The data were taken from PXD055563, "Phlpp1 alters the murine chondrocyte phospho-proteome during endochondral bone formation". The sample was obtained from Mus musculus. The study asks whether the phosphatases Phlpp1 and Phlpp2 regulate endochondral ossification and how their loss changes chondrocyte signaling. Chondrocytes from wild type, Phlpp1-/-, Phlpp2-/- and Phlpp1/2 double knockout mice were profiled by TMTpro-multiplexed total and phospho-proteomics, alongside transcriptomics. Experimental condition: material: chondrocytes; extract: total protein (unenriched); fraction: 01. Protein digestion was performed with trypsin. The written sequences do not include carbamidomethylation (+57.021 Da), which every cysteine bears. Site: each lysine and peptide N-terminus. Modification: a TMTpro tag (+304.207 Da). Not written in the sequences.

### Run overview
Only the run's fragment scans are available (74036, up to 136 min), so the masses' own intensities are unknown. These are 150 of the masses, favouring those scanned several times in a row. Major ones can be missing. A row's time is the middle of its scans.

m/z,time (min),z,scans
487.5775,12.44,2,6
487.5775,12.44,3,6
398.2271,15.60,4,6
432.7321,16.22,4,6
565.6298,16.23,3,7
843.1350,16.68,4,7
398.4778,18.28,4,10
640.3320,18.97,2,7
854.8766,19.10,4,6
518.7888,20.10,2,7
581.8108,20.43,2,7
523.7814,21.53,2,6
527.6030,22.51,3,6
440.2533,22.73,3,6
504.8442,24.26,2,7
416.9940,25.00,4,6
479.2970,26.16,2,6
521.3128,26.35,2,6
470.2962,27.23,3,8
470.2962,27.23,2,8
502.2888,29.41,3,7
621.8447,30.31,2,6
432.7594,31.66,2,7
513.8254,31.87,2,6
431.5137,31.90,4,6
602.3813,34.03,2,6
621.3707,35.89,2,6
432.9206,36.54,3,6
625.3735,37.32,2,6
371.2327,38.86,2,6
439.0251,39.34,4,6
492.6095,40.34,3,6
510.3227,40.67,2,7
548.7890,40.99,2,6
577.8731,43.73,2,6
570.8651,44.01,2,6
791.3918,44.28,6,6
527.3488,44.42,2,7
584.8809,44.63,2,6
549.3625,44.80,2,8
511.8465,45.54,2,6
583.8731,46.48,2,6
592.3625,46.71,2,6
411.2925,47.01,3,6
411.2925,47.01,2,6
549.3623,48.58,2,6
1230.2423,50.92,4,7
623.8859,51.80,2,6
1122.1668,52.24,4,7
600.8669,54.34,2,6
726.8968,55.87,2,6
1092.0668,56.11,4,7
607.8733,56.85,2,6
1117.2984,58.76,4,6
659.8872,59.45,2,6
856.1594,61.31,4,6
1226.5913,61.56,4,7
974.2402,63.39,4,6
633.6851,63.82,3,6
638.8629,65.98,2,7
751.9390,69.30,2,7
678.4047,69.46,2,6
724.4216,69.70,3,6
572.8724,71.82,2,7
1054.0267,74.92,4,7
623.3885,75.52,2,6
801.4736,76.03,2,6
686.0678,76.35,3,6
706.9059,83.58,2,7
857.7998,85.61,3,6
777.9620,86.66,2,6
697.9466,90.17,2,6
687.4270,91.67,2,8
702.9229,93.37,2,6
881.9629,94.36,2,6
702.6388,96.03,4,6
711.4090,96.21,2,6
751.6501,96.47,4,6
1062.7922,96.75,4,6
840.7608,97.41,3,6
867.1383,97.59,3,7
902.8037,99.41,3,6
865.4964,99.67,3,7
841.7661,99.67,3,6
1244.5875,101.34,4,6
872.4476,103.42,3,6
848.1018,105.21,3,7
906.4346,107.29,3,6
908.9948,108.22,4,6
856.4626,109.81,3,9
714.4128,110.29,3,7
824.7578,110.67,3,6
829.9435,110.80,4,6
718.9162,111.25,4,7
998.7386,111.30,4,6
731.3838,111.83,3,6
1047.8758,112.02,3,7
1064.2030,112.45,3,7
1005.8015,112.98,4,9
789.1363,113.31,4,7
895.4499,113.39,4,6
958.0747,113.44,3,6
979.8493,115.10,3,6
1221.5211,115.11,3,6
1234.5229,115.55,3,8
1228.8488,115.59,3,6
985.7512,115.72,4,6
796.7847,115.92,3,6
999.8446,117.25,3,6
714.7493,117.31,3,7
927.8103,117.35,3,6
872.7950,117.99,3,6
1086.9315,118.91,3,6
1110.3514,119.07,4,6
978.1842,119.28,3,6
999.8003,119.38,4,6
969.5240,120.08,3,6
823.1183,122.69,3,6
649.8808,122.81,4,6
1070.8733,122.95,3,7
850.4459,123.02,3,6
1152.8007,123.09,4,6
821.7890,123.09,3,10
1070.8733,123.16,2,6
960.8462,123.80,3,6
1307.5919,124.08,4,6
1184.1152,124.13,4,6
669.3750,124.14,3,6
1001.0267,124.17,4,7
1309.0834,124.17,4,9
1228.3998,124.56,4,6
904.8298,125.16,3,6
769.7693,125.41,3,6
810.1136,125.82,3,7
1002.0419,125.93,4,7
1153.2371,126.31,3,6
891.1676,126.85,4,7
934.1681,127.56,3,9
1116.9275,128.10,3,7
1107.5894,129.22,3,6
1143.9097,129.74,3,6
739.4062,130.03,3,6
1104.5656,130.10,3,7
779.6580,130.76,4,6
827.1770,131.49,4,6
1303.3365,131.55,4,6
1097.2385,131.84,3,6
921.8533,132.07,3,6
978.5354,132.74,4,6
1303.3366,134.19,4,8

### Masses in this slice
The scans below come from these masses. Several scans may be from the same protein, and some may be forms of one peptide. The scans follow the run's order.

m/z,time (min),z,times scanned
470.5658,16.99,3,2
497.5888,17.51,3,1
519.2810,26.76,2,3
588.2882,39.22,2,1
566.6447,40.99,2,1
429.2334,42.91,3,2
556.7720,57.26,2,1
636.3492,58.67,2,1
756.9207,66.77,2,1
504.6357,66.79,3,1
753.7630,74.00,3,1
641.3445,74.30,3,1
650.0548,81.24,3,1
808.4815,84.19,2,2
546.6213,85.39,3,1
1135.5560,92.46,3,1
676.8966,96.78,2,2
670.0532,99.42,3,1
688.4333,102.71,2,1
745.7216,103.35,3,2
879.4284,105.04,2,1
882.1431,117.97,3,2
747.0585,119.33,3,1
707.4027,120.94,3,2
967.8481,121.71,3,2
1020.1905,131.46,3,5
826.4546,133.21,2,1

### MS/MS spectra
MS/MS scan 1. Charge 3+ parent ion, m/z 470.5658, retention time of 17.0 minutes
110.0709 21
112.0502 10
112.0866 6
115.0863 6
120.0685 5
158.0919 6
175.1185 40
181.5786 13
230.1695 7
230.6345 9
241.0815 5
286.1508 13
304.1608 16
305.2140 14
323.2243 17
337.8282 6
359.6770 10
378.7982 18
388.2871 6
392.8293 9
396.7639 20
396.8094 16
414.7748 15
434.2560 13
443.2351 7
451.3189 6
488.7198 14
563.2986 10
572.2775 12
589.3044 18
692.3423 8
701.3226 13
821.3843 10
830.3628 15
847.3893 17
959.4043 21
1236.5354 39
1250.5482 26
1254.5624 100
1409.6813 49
Assigned peaks: parent (1409.6813) | y1 (175.1185) | y7-NH3 (959.4043) | y4 (589.3044) | y6 (847.3893) | y2 (304.1608) | y6-NH3 (830.3628) | tag ion (305.2140) | y7^2 (488.7198) | y2-H2O (286.1508) | y5-NH3 (701.3226) | b1 (434.2560) | y4-NH3 (572.2775) | b2 (563.2986) | y5^2 (359.6770) | b4 (821.3843) | y3^2 (230.6345) | b3 (692.3423) | y3-NH3 (443.2351) | y1-NH3 (158.0919) | Imm-R-NH3 (112.0866)
First choice: EEEEERER 99%
From: Pre-mRNA-processing factor 40 homolog B (Prpf40b, Q80W14)

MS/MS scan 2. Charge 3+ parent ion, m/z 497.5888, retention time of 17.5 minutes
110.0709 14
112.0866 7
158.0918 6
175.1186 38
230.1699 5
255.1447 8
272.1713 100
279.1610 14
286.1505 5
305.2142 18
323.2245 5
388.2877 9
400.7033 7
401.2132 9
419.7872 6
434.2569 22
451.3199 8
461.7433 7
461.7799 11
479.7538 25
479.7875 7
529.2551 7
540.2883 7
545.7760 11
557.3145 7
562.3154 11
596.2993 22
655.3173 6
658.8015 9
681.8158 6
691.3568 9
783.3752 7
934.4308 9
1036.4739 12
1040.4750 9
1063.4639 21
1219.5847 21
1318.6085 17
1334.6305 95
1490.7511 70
Assigned peaks: y2 (272.1713) | parent (1490.7511) | y1 (175.1186) | b1 (434.2569) | b7 (1219.5847) | tag ion (305.2142) | y4^2 (279.1610) | b2 (562.3154) | b6^2 (545.7760) | y3 (401.2132) | b3 (691.3568) | y8-NH3 (1040.4750) | y2-NH3 (255.1447) | y6^2 (400.7033) | y6-NH3 (783.3752) | y8^2 (529.2551) | Imm-R-NH3 (112.0866) | y4-NH3 (540.2883) | y4 (557.3145) | y5-NH3 (655.3173) | y1-NH3 (158.0918) | int. RE (286.1505)
First choice: EQEQDREPR 99%
From: Pre-mRNA-processing factor 40 homolog B (Prpf40b, Q80W14)

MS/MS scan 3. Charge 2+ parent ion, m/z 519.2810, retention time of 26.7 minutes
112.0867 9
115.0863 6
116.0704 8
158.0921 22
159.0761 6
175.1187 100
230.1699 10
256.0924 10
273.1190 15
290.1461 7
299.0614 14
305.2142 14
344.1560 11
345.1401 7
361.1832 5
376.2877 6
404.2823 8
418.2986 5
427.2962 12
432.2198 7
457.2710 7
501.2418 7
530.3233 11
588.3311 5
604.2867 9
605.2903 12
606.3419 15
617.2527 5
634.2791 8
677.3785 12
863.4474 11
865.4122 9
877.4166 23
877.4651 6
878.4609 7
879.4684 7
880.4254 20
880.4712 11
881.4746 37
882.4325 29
Assigned peaks: y1 (175.1187) | y1-NH3 (158.0921) | b3 (606.3419) | y2-NH3 (273.1190) | tag ion (305.2142) | b4 (677.3785) | b6 (863.4474) | y3-NH3 (344.1560) | Imm-R-NH3 (112.0867) | b1 (404.2823) | y6 (634.2791) | int. DSAA (345.1401) | y5-H2O (501.2418) | y2 (290.1461) | y4 (432.2198) | a1 (376.2877) | int. SA (159.0761) | b3-H2O (588.3311) | y6-NH3 (617.2527) | y3 (361.1832)
First choice: VDSAADR 99%
From: U3 small nucleolar RNA-interacting protein 2 (Rrp9, Q91WM3)

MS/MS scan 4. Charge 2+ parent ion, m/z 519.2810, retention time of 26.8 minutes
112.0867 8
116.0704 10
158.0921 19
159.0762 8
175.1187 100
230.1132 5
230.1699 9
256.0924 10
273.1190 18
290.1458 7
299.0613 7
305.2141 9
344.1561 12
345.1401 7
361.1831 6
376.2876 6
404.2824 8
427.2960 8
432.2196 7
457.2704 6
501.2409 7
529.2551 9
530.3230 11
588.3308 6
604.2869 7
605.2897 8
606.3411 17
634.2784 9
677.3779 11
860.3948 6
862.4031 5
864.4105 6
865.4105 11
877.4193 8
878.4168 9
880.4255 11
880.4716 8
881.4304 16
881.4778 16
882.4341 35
Same precursor as scan 3 and at about the same time. The peaks in common include that scan's b1, b3, b4, y1, y2, y3, y4 and y6.
Assigned peaks: y1 (175.1187) | y1-NH3 (158.0921) | y2-NH3 (273.1190) | b3 (606.3411) | y3-NH3 (344.1561) | b4 (677.3779) | tag ion (305.2141) | y6 (634.2784) | b1 (404.2824) | int. SA (159.0762) | Imm-R-NH3 (112.0867) | int. DSAA (345.1401) | y4 (432.2196) | y5-H2O (501.2409) | y2 (290.1458) | y3 (361.1831) | a1 (376.2876) | b3-H2O (588.3308) | int. SAA (230.1132)
First choice: VDSAADR 99%
From: U3 small nucleolar RNA-interacting protein 2 (Rrp9, Q91WM3)

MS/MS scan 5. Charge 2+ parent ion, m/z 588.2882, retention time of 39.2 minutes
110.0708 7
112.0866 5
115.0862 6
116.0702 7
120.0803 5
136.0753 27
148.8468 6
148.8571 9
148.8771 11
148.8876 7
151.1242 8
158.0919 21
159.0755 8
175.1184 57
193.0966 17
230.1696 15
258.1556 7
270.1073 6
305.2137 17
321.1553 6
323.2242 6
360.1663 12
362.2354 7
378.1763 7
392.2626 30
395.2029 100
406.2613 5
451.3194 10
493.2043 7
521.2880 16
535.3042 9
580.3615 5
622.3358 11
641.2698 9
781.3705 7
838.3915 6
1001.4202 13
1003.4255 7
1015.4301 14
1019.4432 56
Assigned peaks: y3 (395.2029) | y1 (175.1184) | Imm-Y (136.0753) | y1-NH3 (158.0919) | tag ion (305.2137) | b2 (535.3042) | y5 (641.2698) | y3-NH3 (378.1763) | b4 (781.3705) | y4-NH3 (493.2043) | b5 (838.3915) | y2-NH3 (321.1553) | b1 (406.2613) | Imm-R-NH3 (112.0866)
First choice: TEMDGYR 98%
From: UDP-glucose:glycoprotein glucosyltransferase 1 (Uggt2, E9Q4X2)

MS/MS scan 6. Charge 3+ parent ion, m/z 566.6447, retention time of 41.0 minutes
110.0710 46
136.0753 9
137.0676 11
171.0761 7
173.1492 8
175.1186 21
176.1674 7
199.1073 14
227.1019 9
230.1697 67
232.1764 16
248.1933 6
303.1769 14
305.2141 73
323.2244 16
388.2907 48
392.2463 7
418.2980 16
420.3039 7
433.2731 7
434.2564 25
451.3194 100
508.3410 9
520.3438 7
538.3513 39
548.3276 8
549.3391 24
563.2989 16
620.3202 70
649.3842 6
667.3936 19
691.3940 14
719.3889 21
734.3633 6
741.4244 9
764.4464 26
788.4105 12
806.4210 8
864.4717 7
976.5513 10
Assigned peaks: y1 (451.3194) | tag ion (305.2141) | b3 (620.3202) | y2 (538.3513) | y4 (764.4464) | b1 (434.2564) | b4 (719.3889) | y3 (667.3936) | b2 (563.2989) | int. PE-CO (199.1073) | a4 (691.3940) | b5-H2O (788.4105) | int. PE (227.1019) | b5 (806.4210) | y2-H2O (520.3438) | y3-H2O (649.3842)
First choice: EEGVSQPESK 99%
From: AT-rich interactive domain-containing protein 1B (Arid1b, E9Q4N7)

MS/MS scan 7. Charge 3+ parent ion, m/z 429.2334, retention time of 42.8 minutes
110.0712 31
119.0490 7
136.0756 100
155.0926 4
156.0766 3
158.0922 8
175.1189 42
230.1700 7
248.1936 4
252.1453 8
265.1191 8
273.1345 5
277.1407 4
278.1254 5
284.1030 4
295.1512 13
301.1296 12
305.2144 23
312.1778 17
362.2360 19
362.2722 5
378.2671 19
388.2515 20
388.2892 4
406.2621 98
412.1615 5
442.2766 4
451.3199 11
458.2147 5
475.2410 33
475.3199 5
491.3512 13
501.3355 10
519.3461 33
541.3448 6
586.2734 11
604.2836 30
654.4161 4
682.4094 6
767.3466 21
Assigned peaks: Imm-Y (136.0756) | b1 (406.2621) | y1 (175.1189) | b2 (519.3461) | y3 (475.2410) | Imm-H (110.0712) | y4 (604.2836) | tag ion (305.2144) | y5 (767.3466) | a1 (378.2671) | y2 (312.1778) | a2 (491.3512) | y2-NH3 (295.1512) | int. YH (301.1296) | y4-H2O (586.2734) | b2-H2O (501.3355) | y1-NH3 (158.0922) | b3 (682.4094) | y3-NH3 (458.2147) | int. YH-CO (273.1345) | a3 (654.4161)
First choice: TIYEYHR 99%
From: Plexin domain-containing protein 2 (Plxdc2, Q9DC11)

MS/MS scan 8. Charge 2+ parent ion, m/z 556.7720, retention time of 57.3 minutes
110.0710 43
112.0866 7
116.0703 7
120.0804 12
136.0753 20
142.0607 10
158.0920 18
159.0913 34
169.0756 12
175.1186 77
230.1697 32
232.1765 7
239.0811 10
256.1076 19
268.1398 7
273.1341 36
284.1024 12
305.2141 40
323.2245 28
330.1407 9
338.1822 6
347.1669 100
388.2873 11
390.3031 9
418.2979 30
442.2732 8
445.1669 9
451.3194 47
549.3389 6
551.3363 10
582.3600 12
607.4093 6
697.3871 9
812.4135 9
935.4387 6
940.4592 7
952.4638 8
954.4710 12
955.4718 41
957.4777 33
Assigned peaks: none made
First choice: no confident match

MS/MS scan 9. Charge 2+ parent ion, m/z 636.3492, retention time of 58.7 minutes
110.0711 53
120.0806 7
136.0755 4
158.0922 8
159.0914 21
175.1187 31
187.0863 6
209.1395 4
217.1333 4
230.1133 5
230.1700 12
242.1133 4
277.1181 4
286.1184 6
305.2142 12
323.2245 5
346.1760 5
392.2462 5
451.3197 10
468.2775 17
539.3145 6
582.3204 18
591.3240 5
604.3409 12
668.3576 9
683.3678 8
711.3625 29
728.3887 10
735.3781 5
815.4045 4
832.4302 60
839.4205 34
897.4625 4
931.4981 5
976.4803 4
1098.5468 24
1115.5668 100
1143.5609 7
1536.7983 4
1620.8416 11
Assigned peaks: y1 (175.1187) | y5 (604.3409) | tag ion (305.2142) | b3 (668.3576) | y1-NH3 (158.0922) | Imm-F (120.0806) | b2 (539.3145) | b1 (392.2462) | b5 (897.4625)
First choice: SFETQLSR 70%
From: Low-density lipoprotein receptor-related protein 12 (Lrp12, Q8BUJ9), if the peptide is right

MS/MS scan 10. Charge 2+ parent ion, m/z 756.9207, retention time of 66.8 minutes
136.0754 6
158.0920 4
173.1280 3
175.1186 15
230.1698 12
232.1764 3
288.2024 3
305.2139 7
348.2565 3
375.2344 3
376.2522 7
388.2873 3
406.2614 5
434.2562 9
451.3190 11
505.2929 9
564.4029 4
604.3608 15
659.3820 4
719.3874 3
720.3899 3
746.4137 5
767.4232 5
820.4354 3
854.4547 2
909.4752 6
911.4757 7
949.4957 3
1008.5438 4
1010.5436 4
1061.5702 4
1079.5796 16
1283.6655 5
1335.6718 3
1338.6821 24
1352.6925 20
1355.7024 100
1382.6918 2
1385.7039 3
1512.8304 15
Assigned peaks: y10 (1079.5796) | b3 (604.3608) | y1 (175.1186) | parent (1512.8304) | b2 (505.2929) | b1 (434.2562) | b6 (911.4757) | tag ion (305.2139) | y8 (909.4752) | Imm-Y (136.0754) | a1 (406.2614) | y7 (746.4137) | b4 (767.4232) | y1-NH3 (158.0920) | b7 (1010.5436) | y10-H2O (1061.5702) | y6 (659.3820) | y9 (1008.5438) | y2 (288.2024) | y3 (375.2344) | b5 (854.4547)
First choice: EAVYSGVQSLR 99%
From: Zinc finger CCCH-type antiviral protein 1 (Zc3hav1, Q3UPF5)

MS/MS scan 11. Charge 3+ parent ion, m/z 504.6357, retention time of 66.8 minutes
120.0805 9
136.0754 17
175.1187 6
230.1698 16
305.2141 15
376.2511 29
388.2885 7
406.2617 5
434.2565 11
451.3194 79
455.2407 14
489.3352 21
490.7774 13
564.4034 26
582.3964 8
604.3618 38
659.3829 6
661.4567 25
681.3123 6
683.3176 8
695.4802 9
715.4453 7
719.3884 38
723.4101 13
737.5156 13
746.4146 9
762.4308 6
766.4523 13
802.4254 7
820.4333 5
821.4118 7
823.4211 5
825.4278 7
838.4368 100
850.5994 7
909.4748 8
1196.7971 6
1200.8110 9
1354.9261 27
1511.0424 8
Assigned peaks: y1 (451.3194) | b3 (604.3618) | b4 (719.3884) | b1 (376.2511) | y2 (564.4034) | b2 (489.3352) | tag ion (305.2141) | b5-H2O (802.4254) | b5 (820.4333)
First choice: ALDDTQIK 99%
From: UDP-glucose:glycoprotein glucosyltransferase 1 (Uggt2, E9Q4X2)

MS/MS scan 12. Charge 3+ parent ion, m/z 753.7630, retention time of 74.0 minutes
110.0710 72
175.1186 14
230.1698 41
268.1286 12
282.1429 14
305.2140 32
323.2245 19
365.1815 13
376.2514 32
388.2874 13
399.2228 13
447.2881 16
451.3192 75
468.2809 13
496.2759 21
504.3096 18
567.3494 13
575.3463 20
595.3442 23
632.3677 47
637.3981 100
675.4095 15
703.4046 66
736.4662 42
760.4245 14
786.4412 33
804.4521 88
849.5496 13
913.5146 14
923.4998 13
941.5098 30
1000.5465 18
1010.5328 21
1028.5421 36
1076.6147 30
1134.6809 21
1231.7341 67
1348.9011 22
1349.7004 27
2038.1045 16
Assigned peaks: y2 (637.3981) | b7 (804.4521) | y1 (451.3192) | Imm-H (110.0710) | y8 (1231.7341) | b6 (703.4046) | b5 (632.3677) | y3 (736.4662) | b9 (1028.5421) | b7-H2O (786.4412) | tag ion (305.2140) | b1 (376.2514) | b8 (941.5098) | int. PPSTLV (595.3442) | y7 (1134.6809) | b9-H2O (1010.5328) | int. PPSTL (496.2759) | b4 (575.3463) | a9 (1000.5465) | b3 (504.3096) | b2 (447.2881) | a6 (675.4095) | a8 (913.5146) | int. SPP (282.1429) | int. PSTL (399.2228) | b8-H2O (923.4998) | y4 (849.5496)
First choice: AAGAGATHSPPSTLVWK 99%
From: Lamin-B2 (Lmnb2, P21619)

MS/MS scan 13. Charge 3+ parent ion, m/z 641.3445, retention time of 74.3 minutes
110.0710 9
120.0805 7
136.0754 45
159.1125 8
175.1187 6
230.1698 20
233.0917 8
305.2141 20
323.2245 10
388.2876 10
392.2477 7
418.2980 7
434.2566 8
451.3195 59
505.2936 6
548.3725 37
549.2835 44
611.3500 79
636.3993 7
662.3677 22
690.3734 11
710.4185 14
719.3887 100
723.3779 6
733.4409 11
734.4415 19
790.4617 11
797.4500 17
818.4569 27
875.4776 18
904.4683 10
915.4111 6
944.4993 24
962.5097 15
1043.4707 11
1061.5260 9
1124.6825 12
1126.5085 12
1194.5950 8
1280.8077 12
Assigned peaks: b4 (719.3887) | y2 (611.3500) | y1 (451.3195) | Imm-Y (136.0754) | b2 (549.2835) | b5 (818.4569) | b7-H2O (944.4993) | b3 (662.3677) | tag ion (305.2141) | b6 (875.4776) | y4 (797.4500) | b7 (962.5097) | y3 (710.4185) | a5 (790.4617) | b1 (434.2566) | b9-H2O (1194.5950)
First choice: EDIGVGSYSVCK 99%
From: Ribosomal protein S6 kinase alpha-3 (Rps6ka3, P18654) (or a close relative)

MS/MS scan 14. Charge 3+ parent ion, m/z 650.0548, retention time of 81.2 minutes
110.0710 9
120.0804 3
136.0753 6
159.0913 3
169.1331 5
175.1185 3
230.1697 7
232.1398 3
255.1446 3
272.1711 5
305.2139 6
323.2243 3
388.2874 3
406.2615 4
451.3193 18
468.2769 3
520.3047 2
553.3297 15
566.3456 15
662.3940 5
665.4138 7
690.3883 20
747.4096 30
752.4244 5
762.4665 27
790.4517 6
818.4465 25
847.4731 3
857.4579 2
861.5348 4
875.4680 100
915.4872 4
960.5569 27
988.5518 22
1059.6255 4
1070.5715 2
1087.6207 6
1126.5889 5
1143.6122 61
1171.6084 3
Assigned peaks: b6 (875.4680) | b4 (747.4096) | a7 (960.5569) | y4 (762.4665) | b5 (818.4465) | b7 (988.5518) | b3 (690.3883) | y1 (451.3193) | b2 (553.3297) | y2 (566.3456) | Imm-H (110.0710) | y3 (665.4138) | b8 (1087.6207) | a5 (790.4517) | tag ion (305.2139) | a3 (662.3940) | b1 (406.2615) | a8 (1059.6255) | y5 (861.5348) | Imm-F (120.0804) | a6 (847.4731) | b6-H2O (857.4579)
First choice: TFHGAGLVVPVDK 99%
From: Histone PARylation factor 1 (Hpf1, Q8CFE2)

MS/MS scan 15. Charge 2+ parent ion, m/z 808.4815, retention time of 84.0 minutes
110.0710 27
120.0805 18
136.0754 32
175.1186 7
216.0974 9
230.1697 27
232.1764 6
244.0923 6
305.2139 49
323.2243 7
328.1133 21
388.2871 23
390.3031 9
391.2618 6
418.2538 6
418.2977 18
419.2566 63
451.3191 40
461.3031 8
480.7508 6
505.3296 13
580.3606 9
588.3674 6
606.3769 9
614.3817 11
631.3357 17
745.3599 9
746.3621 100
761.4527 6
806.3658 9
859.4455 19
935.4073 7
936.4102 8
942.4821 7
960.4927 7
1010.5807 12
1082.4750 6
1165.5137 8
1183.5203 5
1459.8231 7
Assigned peaks: tag ion (305.2139) | y1 (451.3191) | Imm-F (120.0805) | b1 (418.2977) | b2 (505.3296) | y6 (1010.5807) | y2 (580.3606) | b3 (606.3769) | a1 (390.3031) | b3-H2O (588.3674)
First choice: LSTPSFVEK 99%
From: Zinc finger CCCH-type antiviral protein 1 (Zc3hav1, Q3UPF5)

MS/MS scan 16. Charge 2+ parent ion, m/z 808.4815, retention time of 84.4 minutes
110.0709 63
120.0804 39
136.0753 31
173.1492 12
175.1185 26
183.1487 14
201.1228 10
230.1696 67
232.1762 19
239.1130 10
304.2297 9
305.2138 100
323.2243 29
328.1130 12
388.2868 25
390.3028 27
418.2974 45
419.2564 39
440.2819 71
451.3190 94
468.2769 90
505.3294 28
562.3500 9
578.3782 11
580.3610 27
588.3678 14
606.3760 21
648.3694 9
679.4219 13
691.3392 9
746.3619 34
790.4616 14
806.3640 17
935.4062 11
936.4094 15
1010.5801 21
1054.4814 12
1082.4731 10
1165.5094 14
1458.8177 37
Same precursor as scan 15 and at about the same time. Shared peaks include that scan's b1, b2, b3, y1, y2 and y6.
Assigned peaks: tag ion (305.2138) | y1 (451.3190) | b1 (418.2974) | Imm-F (120.0804) | b2 (505.3294) | y2 (580.3610) | a1 (390.3028) | b3 (606.3760) | y6 (1010.5801) | b5 (790.4616) | b3-H2O (588.3678) | a3 (578.3782) | y2-H2O (562.3500)
First choice: LSTPSFVEK 99%
From: Zinc finger CCCH-type antiviral protein 1 (Zc3hav1, Q3UPF5)

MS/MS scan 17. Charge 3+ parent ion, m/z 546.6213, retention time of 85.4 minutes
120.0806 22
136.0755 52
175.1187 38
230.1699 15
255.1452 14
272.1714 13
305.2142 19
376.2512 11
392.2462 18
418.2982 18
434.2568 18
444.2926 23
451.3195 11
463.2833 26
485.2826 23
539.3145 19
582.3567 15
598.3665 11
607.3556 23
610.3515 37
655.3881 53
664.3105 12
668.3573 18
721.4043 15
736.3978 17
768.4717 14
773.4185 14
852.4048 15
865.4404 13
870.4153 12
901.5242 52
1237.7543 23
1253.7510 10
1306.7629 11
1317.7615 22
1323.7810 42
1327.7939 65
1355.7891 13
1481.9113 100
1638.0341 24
Assigned peaks: Imm-Y (136.0755) | y1 (175.1187) | b3 (610.3515) | b2 (463.2833) | y4 (444.2926) | y5 (607.3556) | Imm-F (120.0806) | tag ion (305.2142) | y6 (736.3978) | a3 (582.3567) | b4 (773.4185) | y7 (865.4404) | b1 (376.2512)
First choice: ASFYEEYGVIR 99%
From: GDH/6PGL endoplasmic bifunctional protein (H6pd, Q8CFX1)

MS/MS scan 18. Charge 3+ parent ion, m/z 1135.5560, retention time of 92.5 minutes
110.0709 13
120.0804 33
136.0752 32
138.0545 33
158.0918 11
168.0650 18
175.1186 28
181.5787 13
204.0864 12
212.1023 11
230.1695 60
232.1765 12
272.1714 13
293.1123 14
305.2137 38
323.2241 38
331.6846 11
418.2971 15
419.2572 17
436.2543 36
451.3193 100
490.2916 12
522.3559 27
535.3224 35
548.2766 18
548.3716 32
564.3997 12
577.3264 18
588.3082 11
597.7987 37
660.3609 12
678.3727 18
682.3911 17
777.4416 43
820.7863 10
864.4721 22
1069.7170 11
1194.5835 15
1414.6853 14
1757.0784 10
Assigned peaks: y1 (451.3193) | b5 (777.4416) | tag ion (305.2137) | Imm-F (120.0804) | Imm-Y (136.0752) | y2 (522.3559) | b6 (864.4721) | b4 (678.3727) | b3 (577.3264) | b1 (419.2572) | b9 (1194.5835) | y9 (1414.6853) | b2 (490.2916) | b4-H2O (660.3609)
First choice: NASTVSSNEYEFIELNNQDEEYAK selected as M+2 90%
From: Zinc finger CCCH-type antiviral protein 1 (Zc3hav1, Q3UPF5)

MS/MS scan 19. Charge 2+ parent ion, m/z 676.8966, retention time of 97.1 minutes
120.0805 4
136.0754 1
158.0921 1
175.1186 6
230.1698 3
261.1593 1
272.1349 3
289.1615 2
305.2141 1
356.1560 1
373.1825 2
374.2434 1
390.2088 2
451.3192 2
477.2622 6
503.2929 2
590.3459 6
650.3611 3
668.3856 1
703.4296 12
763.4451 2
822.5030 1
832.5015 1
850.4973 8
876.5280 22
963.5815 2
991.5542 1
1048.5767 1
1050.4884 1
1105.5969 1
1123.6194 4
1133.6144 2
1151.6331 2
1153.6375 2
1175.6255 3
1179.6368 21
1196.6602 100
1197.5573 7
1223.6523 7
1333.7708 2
Assigned peaks: y7 (876.5280) | b4 (703.4296) | b5 (850.4973) | y1 (175.1186) | b2 (477.2622) | b3 (590.3459) | Imm-F (120.0805) | y2-NH3 (272.1349) | y5 (650.3611) | y4 (503.2929) | y6 (763.4451) | y3 (390.2088) | y3-NH3 (373.1825) | b6 (963.5815) | y2 (289.1615) | y1-NH3 (158.0921) | y8 (991.5542) | a5 (822.5030) | parent-NH3^2 (668.3856) | tag ion (305.2141) | int. LLF (374.2434)
First choice: GDLLFLTNR 99%
From: Signal peptidase complex catalytic subunit SEC11A (Sec11a, Q9R0P6)

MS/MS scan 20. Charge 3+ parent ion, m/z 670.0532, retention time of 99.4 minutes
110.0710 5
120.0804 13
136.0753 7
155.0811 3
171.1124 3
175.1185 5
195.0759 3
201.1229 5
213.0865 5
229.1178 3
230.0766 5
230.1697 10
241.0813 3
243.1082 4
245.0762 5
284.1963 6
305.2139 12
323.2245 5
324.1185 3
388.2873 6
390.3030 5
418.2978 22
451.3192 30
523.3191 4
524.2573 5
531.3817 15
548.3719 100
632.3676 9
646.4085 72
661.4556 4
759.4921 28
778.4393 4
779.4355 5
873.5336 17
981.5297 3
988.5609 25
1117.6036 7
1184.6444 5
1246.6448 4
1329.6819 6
Assigned peaks: y2 (548.3719) | b3 (646.4085) | y1 (451.3192) | b4 (759.4921) | b6 (988.5609) | b1 (418.2978) | b5 (873.5336) | b2 (531.3817) | tag ion (305.2139) | b7 (1117.6036) | b9-H2O (1329.6819) | int. DE (245.0762) | a1 (390.3030) | int. LD-CO (201.1229) | int. ND (230.0766) | y3 (661.4556) | b8 (1246.6448) | int. LD (229.1178)
First choice: LLDINDEETLPK 99%
From: Kinesin-like protein KIF23 (Kif23, E9Q5G3)

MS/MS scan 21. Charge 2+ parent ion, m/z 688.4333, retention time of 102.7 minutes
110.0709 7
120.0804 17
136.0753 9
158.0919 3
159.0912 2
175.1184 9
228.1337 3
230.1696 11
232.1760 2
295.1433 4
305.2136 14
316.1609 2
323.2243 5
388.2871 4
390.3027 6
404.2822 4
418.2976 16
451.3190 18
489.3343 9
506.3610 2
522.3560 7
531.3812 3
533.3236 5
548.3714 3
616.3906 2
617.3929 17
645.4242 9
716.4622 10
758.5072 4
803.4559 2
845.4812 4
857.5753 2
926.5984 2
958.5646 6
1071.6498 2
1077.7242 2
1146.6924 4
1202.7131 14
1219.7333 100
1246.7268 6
Assigned peaks: b1 (418.2976) | tag ion (305.2136) | b3 (645.4242) | y1 (175.1184) | y9 (958.5646) | a1 (390.3027) | y8 (845.4812) | b4 (758.5072) | b2 (531.3812) | y1-NH3 (158.0919) | b5 (857.5753) | y3-NH3 (316.1609) | b6-H2O (926.5984)
First choice: LLNIVSVTGR 99%
From: Kinase D-interacting substrate of 220 kDa (Kidins220, E9Q9B7)

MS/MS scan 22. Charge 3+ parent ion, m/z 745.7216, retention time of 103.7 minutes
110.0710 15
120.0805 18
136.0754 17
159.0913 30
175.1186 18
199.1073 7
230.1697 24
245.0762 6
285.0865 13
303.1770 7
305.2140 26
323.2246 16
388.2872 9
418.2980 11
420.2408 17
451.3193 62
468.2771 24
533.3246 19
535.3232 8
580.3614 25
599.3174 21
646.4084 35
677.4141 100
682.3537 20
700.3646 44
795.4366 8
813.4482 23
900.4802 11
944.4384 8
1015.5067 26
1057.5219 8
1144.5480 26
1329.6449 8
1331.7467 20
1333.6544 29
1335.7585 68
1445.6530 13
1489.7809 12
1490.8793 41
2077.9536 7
Assigned peaks: y3 (677.4141) | y1 (451.3193) | b3 (700.3646) | Imm-W (159.0913) | b6 (1015.5067) | tag ion (305.2140) | b7 (1144.5480) | y2 (580.3614) | b1 (468.2771) | b4 (813.4482) | b2 (599.3174) | b3-H2O (682.3537) | Imm-Y (136.0754) | b9 (1445.6530) | b5 (900.4802) | b4-H2O (795.4366) | int. DE (245.0762)
First choice: YMTISDEWDIPEK 99%
From: Eukaryotic translation initiation factor 3 subunit B (Eif3b, Q8JZQ9)

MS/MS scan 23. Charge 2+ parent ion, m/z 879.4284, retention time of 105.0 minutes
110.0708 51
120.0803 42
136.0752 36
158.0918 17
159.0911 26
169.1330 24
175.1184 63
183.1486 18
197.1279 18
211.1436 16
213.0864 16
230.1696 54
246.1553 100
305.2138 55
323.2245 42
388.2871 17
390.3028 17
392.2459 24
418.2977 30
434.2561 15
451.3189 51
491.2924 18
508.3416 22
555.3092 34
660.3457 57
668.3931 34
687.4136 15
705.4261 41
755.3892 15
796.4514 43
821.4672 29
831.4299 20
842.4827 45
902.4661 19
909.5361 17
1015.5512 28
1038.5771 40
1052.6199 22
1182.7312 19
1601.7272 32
Assigned peaks: y2 (246.1553) | y1 (175.1184) | y5 (660.3457) | tag ion (305.2138) | Imm-F (120.0803) | Imm-W (159.0911) | y1-NH3 (158.0918) | b4 (755.3892) | b1 (434.2561)
First choice: ESSFMPDWLDAR 90%
From: tRNA (guanosine(18)-2'-O)-methyltransferase TARBP1 (Tarbp1, E9Q368)
Likely co-fragmented peptide: WITHPLFSEELGVPTDGK, charge 3, m/z 878.82; its peaks: y1 (451.3189) | y2 (508.3416) | b3 (705.4261) | y5 (821.4672) | b4 (842.4827) | b6 (1052.6199)

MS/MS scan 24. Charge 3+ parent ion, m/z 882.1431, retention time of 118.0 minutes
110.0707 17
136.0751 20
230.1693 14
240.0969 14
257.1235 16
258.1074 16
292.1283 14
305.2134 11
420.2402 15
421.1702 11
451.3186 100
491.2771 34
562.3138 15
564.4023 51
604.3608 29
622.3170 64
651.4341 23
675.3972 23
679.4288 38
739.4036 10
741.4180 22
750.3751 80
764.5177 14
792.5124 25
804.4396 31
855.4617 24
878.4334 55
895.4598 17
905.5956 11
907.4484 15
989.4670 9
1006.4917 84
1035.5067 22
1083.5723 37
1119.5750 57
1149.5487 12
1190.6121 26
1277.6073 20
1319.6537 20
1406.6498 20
Assigned peaks: y1 (451.3186) | b6 (1006.4917) | b4 (750.3751) | b3 (622.3170) | b7 (1119.5750) | b5 (878.4334) | y2 (564.4023) | y3 (679.4288) | b2 (491.2771) | b8 (1190.6121) | y4 (792.5124) | b9 (1319.6537) | Imm-Y (136.0751) | int. QQ (257.1235) | int. QE (258.1074) | b1 (420.2402) | int. YQ (292.1283) | int. QE-H2O (240.0969) | int. EYQ (421.1702) | tag ion (305.2134) | y5 (905.5956) | b6-NH3 (989.4670)
First choice: DAMQQQLAEYQELLDIK 99%
From: Lamin-B2 (Lmnb2, P21619)

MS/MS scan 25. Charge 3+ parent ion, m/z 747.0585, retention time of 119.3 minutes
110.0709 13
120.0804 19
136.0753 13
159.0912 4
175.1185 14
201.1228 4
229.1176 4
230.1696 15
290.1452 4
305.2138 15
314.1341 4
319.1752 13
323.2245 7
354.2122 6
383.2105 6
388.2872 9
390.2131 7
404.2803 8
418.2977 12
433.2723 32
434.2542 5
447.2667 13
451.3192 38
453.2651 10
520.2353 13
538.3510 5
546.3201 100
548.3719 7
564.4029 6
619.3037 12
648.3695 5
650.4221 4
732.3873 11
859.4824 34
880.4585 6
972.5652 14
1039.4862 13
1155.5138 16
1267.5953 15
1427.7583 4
Assigned peaks: b5 (859.4824) | b1 (433.2723) | Imm-F (120.0804) | tag ion (305.2138) | y10 (1267.5953) | b6 (972.5652) | y1 (175.1185) | y8 (1039.4862) | y4 (520.2353) | y5 (619.3037) | y6 (732.3873) | int. PTD (314.1341) | y2 (290.1452)
First choice: QPTDIILDCFLVTEDR 99%
From: Tapasin-related protein (Tapbpl, Q8VD31)

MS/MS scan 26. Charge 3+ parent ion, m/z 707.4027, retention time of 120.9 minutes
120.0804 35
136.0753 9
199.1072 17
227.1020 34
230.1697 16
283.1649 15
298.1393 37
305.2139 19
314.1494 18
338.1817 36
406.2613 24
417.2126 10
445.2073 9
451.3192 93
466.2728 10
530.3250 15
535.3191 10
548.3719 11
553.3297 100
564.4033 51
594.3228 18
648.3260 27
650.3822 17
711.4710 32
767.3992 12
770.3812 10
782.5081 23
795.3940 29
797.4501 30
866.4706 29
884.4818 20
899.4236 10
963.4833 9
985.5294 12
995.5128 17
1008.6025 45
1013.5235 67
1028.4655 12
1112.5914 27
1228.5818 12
Assigned peaks: b2 (553.3297) | y1 (451.3192) | b6 (1013.5235) | y2 (564.4033) | y6 (1008.6025) | int. PEA (298.1393) | Imm-F (120.0804) | int. PE (227.1020) | y3 (711.4710) | b4 (797.4501) | b5-H2O (866.4706) | b7 (1112.5914) | b1 (406.2613) | y4 (782.5081) | b5 (884.4818) | tag ion (305.2139) | b3 (650.3822) | int. PE-CO (199.1072) | b6-H2O (995.5128) | a6 (985.5294) | b2-H2O (535.3191) | int. PEAF (445.2073)
First choice: TFPFSEVPEAFLK 99%
From: NAD(P)H oxidoreductase RTN4IP1, mitochondrial (Rtn4ip1, Q924D0)
Likely co-fragmented peptide: NGDGFVSLEEFLGDYR, charge 3, m/z 708.02; its peaks: y2 (338.1817) | b4 (648.3260) | y6 (770.3812) | b5 (795.3940) | y7 (899.4236) | y8 (1028.4655) | y10 (1228.5818)

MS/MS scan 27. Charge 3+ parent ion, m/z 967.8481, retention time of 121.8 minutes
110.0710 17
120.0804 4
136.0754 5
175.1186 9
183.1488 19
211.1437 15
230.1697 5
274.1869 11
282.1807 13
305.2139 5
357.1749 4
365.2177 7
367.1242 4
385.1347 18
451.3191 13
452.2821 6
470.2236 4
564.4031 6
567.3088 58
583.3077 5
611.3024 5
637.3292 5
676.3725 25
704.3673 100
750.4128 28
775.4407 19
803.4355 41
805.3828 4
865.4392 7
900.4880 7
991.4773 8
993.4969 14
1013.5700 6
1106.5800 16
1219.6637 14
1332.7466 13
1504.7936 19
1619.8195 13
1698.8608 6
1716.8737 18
Assigned peaks: b3 (704.3673) | b2 (567.3088) | b4 (803.4355) | y6 (750.4128) | a3 (676.3725) | y13 (1504.7936) | int. PL-CO (183.1488) | a4 (775.4407) | int. PN(deam)GD (385.1347) | y15 (1716.8737) | Imm-H (110.0710) | y9 (1106.5800) | int. PL (211.1437) | y8 (993.4969) | y10 (1219.6637) | y11 (1332.7466) | y14 (1619.8195) | int. PLA (282.1807) | y2 (274.1869) | y1 (175.1186) | y7 (865.4392) | b5 (900.4880) | y15-H2O (1698.8608) | b1 (452.2821) | b6 (1013.5700) | y5 (637.3292) | tag ion (305.2139) | int. PN(deam)GDIL (611.3024) | int. IQD (357.1749) | Imm-F (120.0804)
First choice: FDHVPLATPN(deam)GDILIQDLSFEVR 99%
From: ATP-binding cassette sub-family D member 3 (Abcd3, P55096)

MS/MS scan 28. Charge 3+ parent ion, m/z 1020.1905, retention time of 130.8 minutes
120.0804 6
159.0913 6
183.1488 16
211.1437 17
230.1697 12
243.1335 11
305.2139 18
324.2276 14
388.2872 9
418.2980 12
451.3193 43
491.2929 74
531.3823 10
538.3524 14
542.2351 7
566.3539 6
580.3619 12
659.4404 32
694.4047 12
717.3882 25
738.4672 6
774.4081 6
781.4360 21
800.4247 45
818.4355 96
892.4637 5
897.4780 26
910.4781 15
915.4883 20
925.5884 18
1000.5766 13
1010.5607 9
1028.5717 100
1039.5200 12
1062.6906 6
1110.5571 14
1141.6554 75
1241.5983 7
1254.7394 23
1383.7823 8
Assigned peaks: b6 (1028.5717) | b4 (818.4355) | b7 (1141.6554) | b1 (491.2929) | b4-H2O (800.4247) | y1 (451.3193) | b5-H2O (897.4780) | b3 (717.3882) | b8 (1254.7394) | y4 (781.4360) | b5 (915.4883) | tag ion (305.2139) | int. PL (211.1437) | int. PL-CO (183.1488) | y5 (910.4781) | int. PLL (324.2276) | y7 (1110.5571) | a6 (1000.5766) | y6 (1039.5200) | y2 (580.3619) | y3 (694.4047) | int. LE (243.1335) | b6-H2O (1010.5607) | b9 (1383.7823) | y8 (1241.5983) | int. PLLLE (566.3539) | Imm-F (120.0804) | Imm-W (159.0913) | y5-H2O (892.4637)
First choice: WPETPLLLEASEFMAEESNEK 99%
From: UDP-glucose:glycoprotein glucosyltransferase 1 (Uggt2, E9Q4X2)

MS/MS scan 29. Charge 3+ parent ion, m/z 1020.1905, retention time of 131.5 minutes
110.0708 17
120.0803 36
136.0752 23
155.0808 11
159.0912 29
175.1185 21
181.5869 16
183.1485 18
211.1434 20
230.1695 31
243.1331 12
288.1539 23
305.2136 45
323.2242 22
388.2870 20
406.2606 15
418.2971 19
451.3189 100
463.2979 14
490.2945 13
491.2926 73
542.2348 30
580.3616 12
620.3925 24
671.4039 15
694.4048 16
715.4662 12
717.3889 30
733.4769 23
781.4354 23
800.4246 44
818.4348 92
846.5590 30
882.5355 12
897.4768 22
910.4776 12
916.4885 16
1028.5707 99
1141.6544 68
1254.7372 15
The same precursor as scan 28. Recurring here: scan 28's b6, b7, b8, y1, y2, y3, y4 and y5.
Assigned peaks: y1 (451.3189) | b6 (1028.5707) | b4 (818.4348) | b1 (491.2926) | b7 (1141.6544) | tag ion (305.2136) | b4-H2O (800.4246) | Imm-F (120.0803) | b3 (717.3889) | Imm-W (159.0912) | y4 (781.4354) | b5-H2O (897.4768) | int. PL (211.1434) | int. PL-CO (183.1485) | y3 (694.4048) | b8 (1254.7372) | a1 (463.2979) | int. LE (243.1331) | y5 (910.4776) | y2 (580.3616)
First choice: WPETPLLLEASEFMAEESNEK 99%
From: UDP-glucose:glycoprotein glucosyltransferase 1 (Uggt2, E9Q4X2)

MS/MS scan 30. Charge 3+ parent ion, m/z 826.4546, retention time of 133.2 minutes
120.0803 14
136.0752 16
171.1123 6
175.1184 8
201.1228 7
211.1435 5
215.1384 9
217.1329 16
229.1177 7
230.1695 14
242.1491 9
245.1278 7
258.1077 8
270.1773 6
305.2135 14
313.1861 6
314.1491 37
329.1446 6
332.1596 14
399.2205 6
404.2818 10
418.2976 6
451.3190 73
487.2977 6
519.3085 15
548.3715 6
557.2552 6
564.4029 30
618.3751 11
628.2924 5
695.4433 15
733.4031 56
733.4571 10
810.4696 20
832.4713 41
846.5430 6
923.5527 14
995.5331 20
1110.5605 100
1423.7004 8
Assigned peaks: b7 (1110.5605) | y1 (451.3190) | b4 (733.4031) | b5 (832.4713) | int. PFS-H2O (314.1491) | y2 (564.4029) | b6 (995.5331) | y4 (810.4696) | Imm-Y (136.0752) | int. PF-CO (217.1329) | b2 (519.3085) | y3 (695.4433) | Imm-F (120.0803) | tag ion (305.2135) | y5 (923.5527) | int. PFS (332.1596) | b3 (618.3751) | b1 (404.2818) | b10-H2O (1423.7004) | int. LD (229.1177) | int. PF (245.1278) | int. SI (201.1228)
First choice: VDVDVYDPFSILDMLK 99%
From: UDP-glucose:glycoprotein glucosyltransferase 1 (Uggt2, E9Q4X2)

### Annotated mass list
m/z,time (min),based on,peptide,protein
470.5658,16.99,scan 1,EEEEERER,Prpf40b
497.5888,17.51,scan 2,EQEQDREPR,Prpf40b
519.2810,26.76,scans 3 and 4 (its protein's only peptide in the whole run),VDSAADR,Rrp9 (rests on one peptide)
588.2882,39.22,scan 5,TEMDGYR,Uggt2
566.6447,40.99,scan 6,EEGVSQPESK,Arid1b
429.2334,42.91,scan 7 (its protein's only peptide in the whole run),TIYEYHR,Plxdc2 (rests on one peptide)
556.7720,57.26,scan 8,unassigned,-
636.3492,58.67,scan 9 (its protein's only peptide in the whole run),SFETQLSR (uncertain),"Lrp12, if the peptide is right (rests on one peptide)"
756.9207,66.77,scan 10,EAVYSGVQSLR,Zc3hav1
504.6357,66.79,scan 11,ALDDTQIK,Uggt2
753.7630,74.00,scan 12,AAGAGATHSPPSTLVWK,Lmnb2
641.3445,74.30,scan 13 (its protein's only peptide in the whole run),EDIGVGSYSVCK,Rps6ka3 (or a close relative) (rests on one peptide)
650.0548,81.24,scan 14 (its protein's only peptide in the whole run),TFHGAGLVVPVDK,Hpf1 (rests on one peptide)
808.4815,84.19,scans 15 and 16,LSTPSFVEK,Zc3hav1
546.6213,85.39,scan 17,ASFYEEYGVIR,H6pd
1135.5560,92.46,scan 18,NASTVSSNEYEFIELNNQDEEYAK selected as M+2,Zc3hav1
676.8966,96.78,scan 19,GDLLFLTNR,Sec11a
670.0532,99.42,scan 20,LLDINDEETLPK,Kif23
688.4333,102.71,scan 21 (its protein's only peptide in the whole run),LLNIVSVTGR,Kidins220 (rests on one peptide)
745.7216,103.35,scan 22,YMTISDEWDIPEK,Eif3b
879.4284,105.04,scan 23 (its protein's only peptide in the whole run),ESSFMPDWLDAR,Tarbp1 (rests on one peptide)
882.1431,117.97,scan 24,DAMQQQLAEYQELLDIK,Lmnb2
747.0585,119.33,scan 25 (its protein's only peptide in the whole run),QPTDIILDCFLVTEDR,Tapbpl (rests on one peptide)
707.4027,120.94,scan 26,TFPFSEVPEAFLK,Rtn4ip1
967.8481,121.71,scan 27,FDHVPLATPN(deam)GDILIQDLSFEVR,Abcd3
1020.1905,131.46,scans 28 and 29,WPETPLLLEASEFMAEESNEK,Uggt2
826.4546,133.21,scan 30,VDVDVYDPFSILDMLK,Uggt2

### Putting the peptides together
- Scans 1 and 2: 2 peptides of Pre-mRNA-processing factor 40 homolog B (Prpf40b, Q80W14). These scans cover residues 474-481 and 815-823 of its 870 residues.
- Scans 5, 11, 28, 29 and 30: 4 peptides of UDP-glucose:glycoprotein glucosyltransferase 1 (Uggt2, E9Q4X2). These scans cover residues 34-54, 236-243, 377-392 and 1353-1359 of its 1504 residues.
- Scans 10, 15, 16 and 18: 3 peptides of Zinc finger CCCH-type antiviral protein 1 (Zc3hav1, Q3UPF5). These scans cover residues 505-515, 679-687 and 809-832 of its 946 residues.
- Scans 12 and 24: 2 peptides of Lamin-B2 (Lmnb2, P21619). These scans cover residues 343-359 and 509-525 of its 596 residues.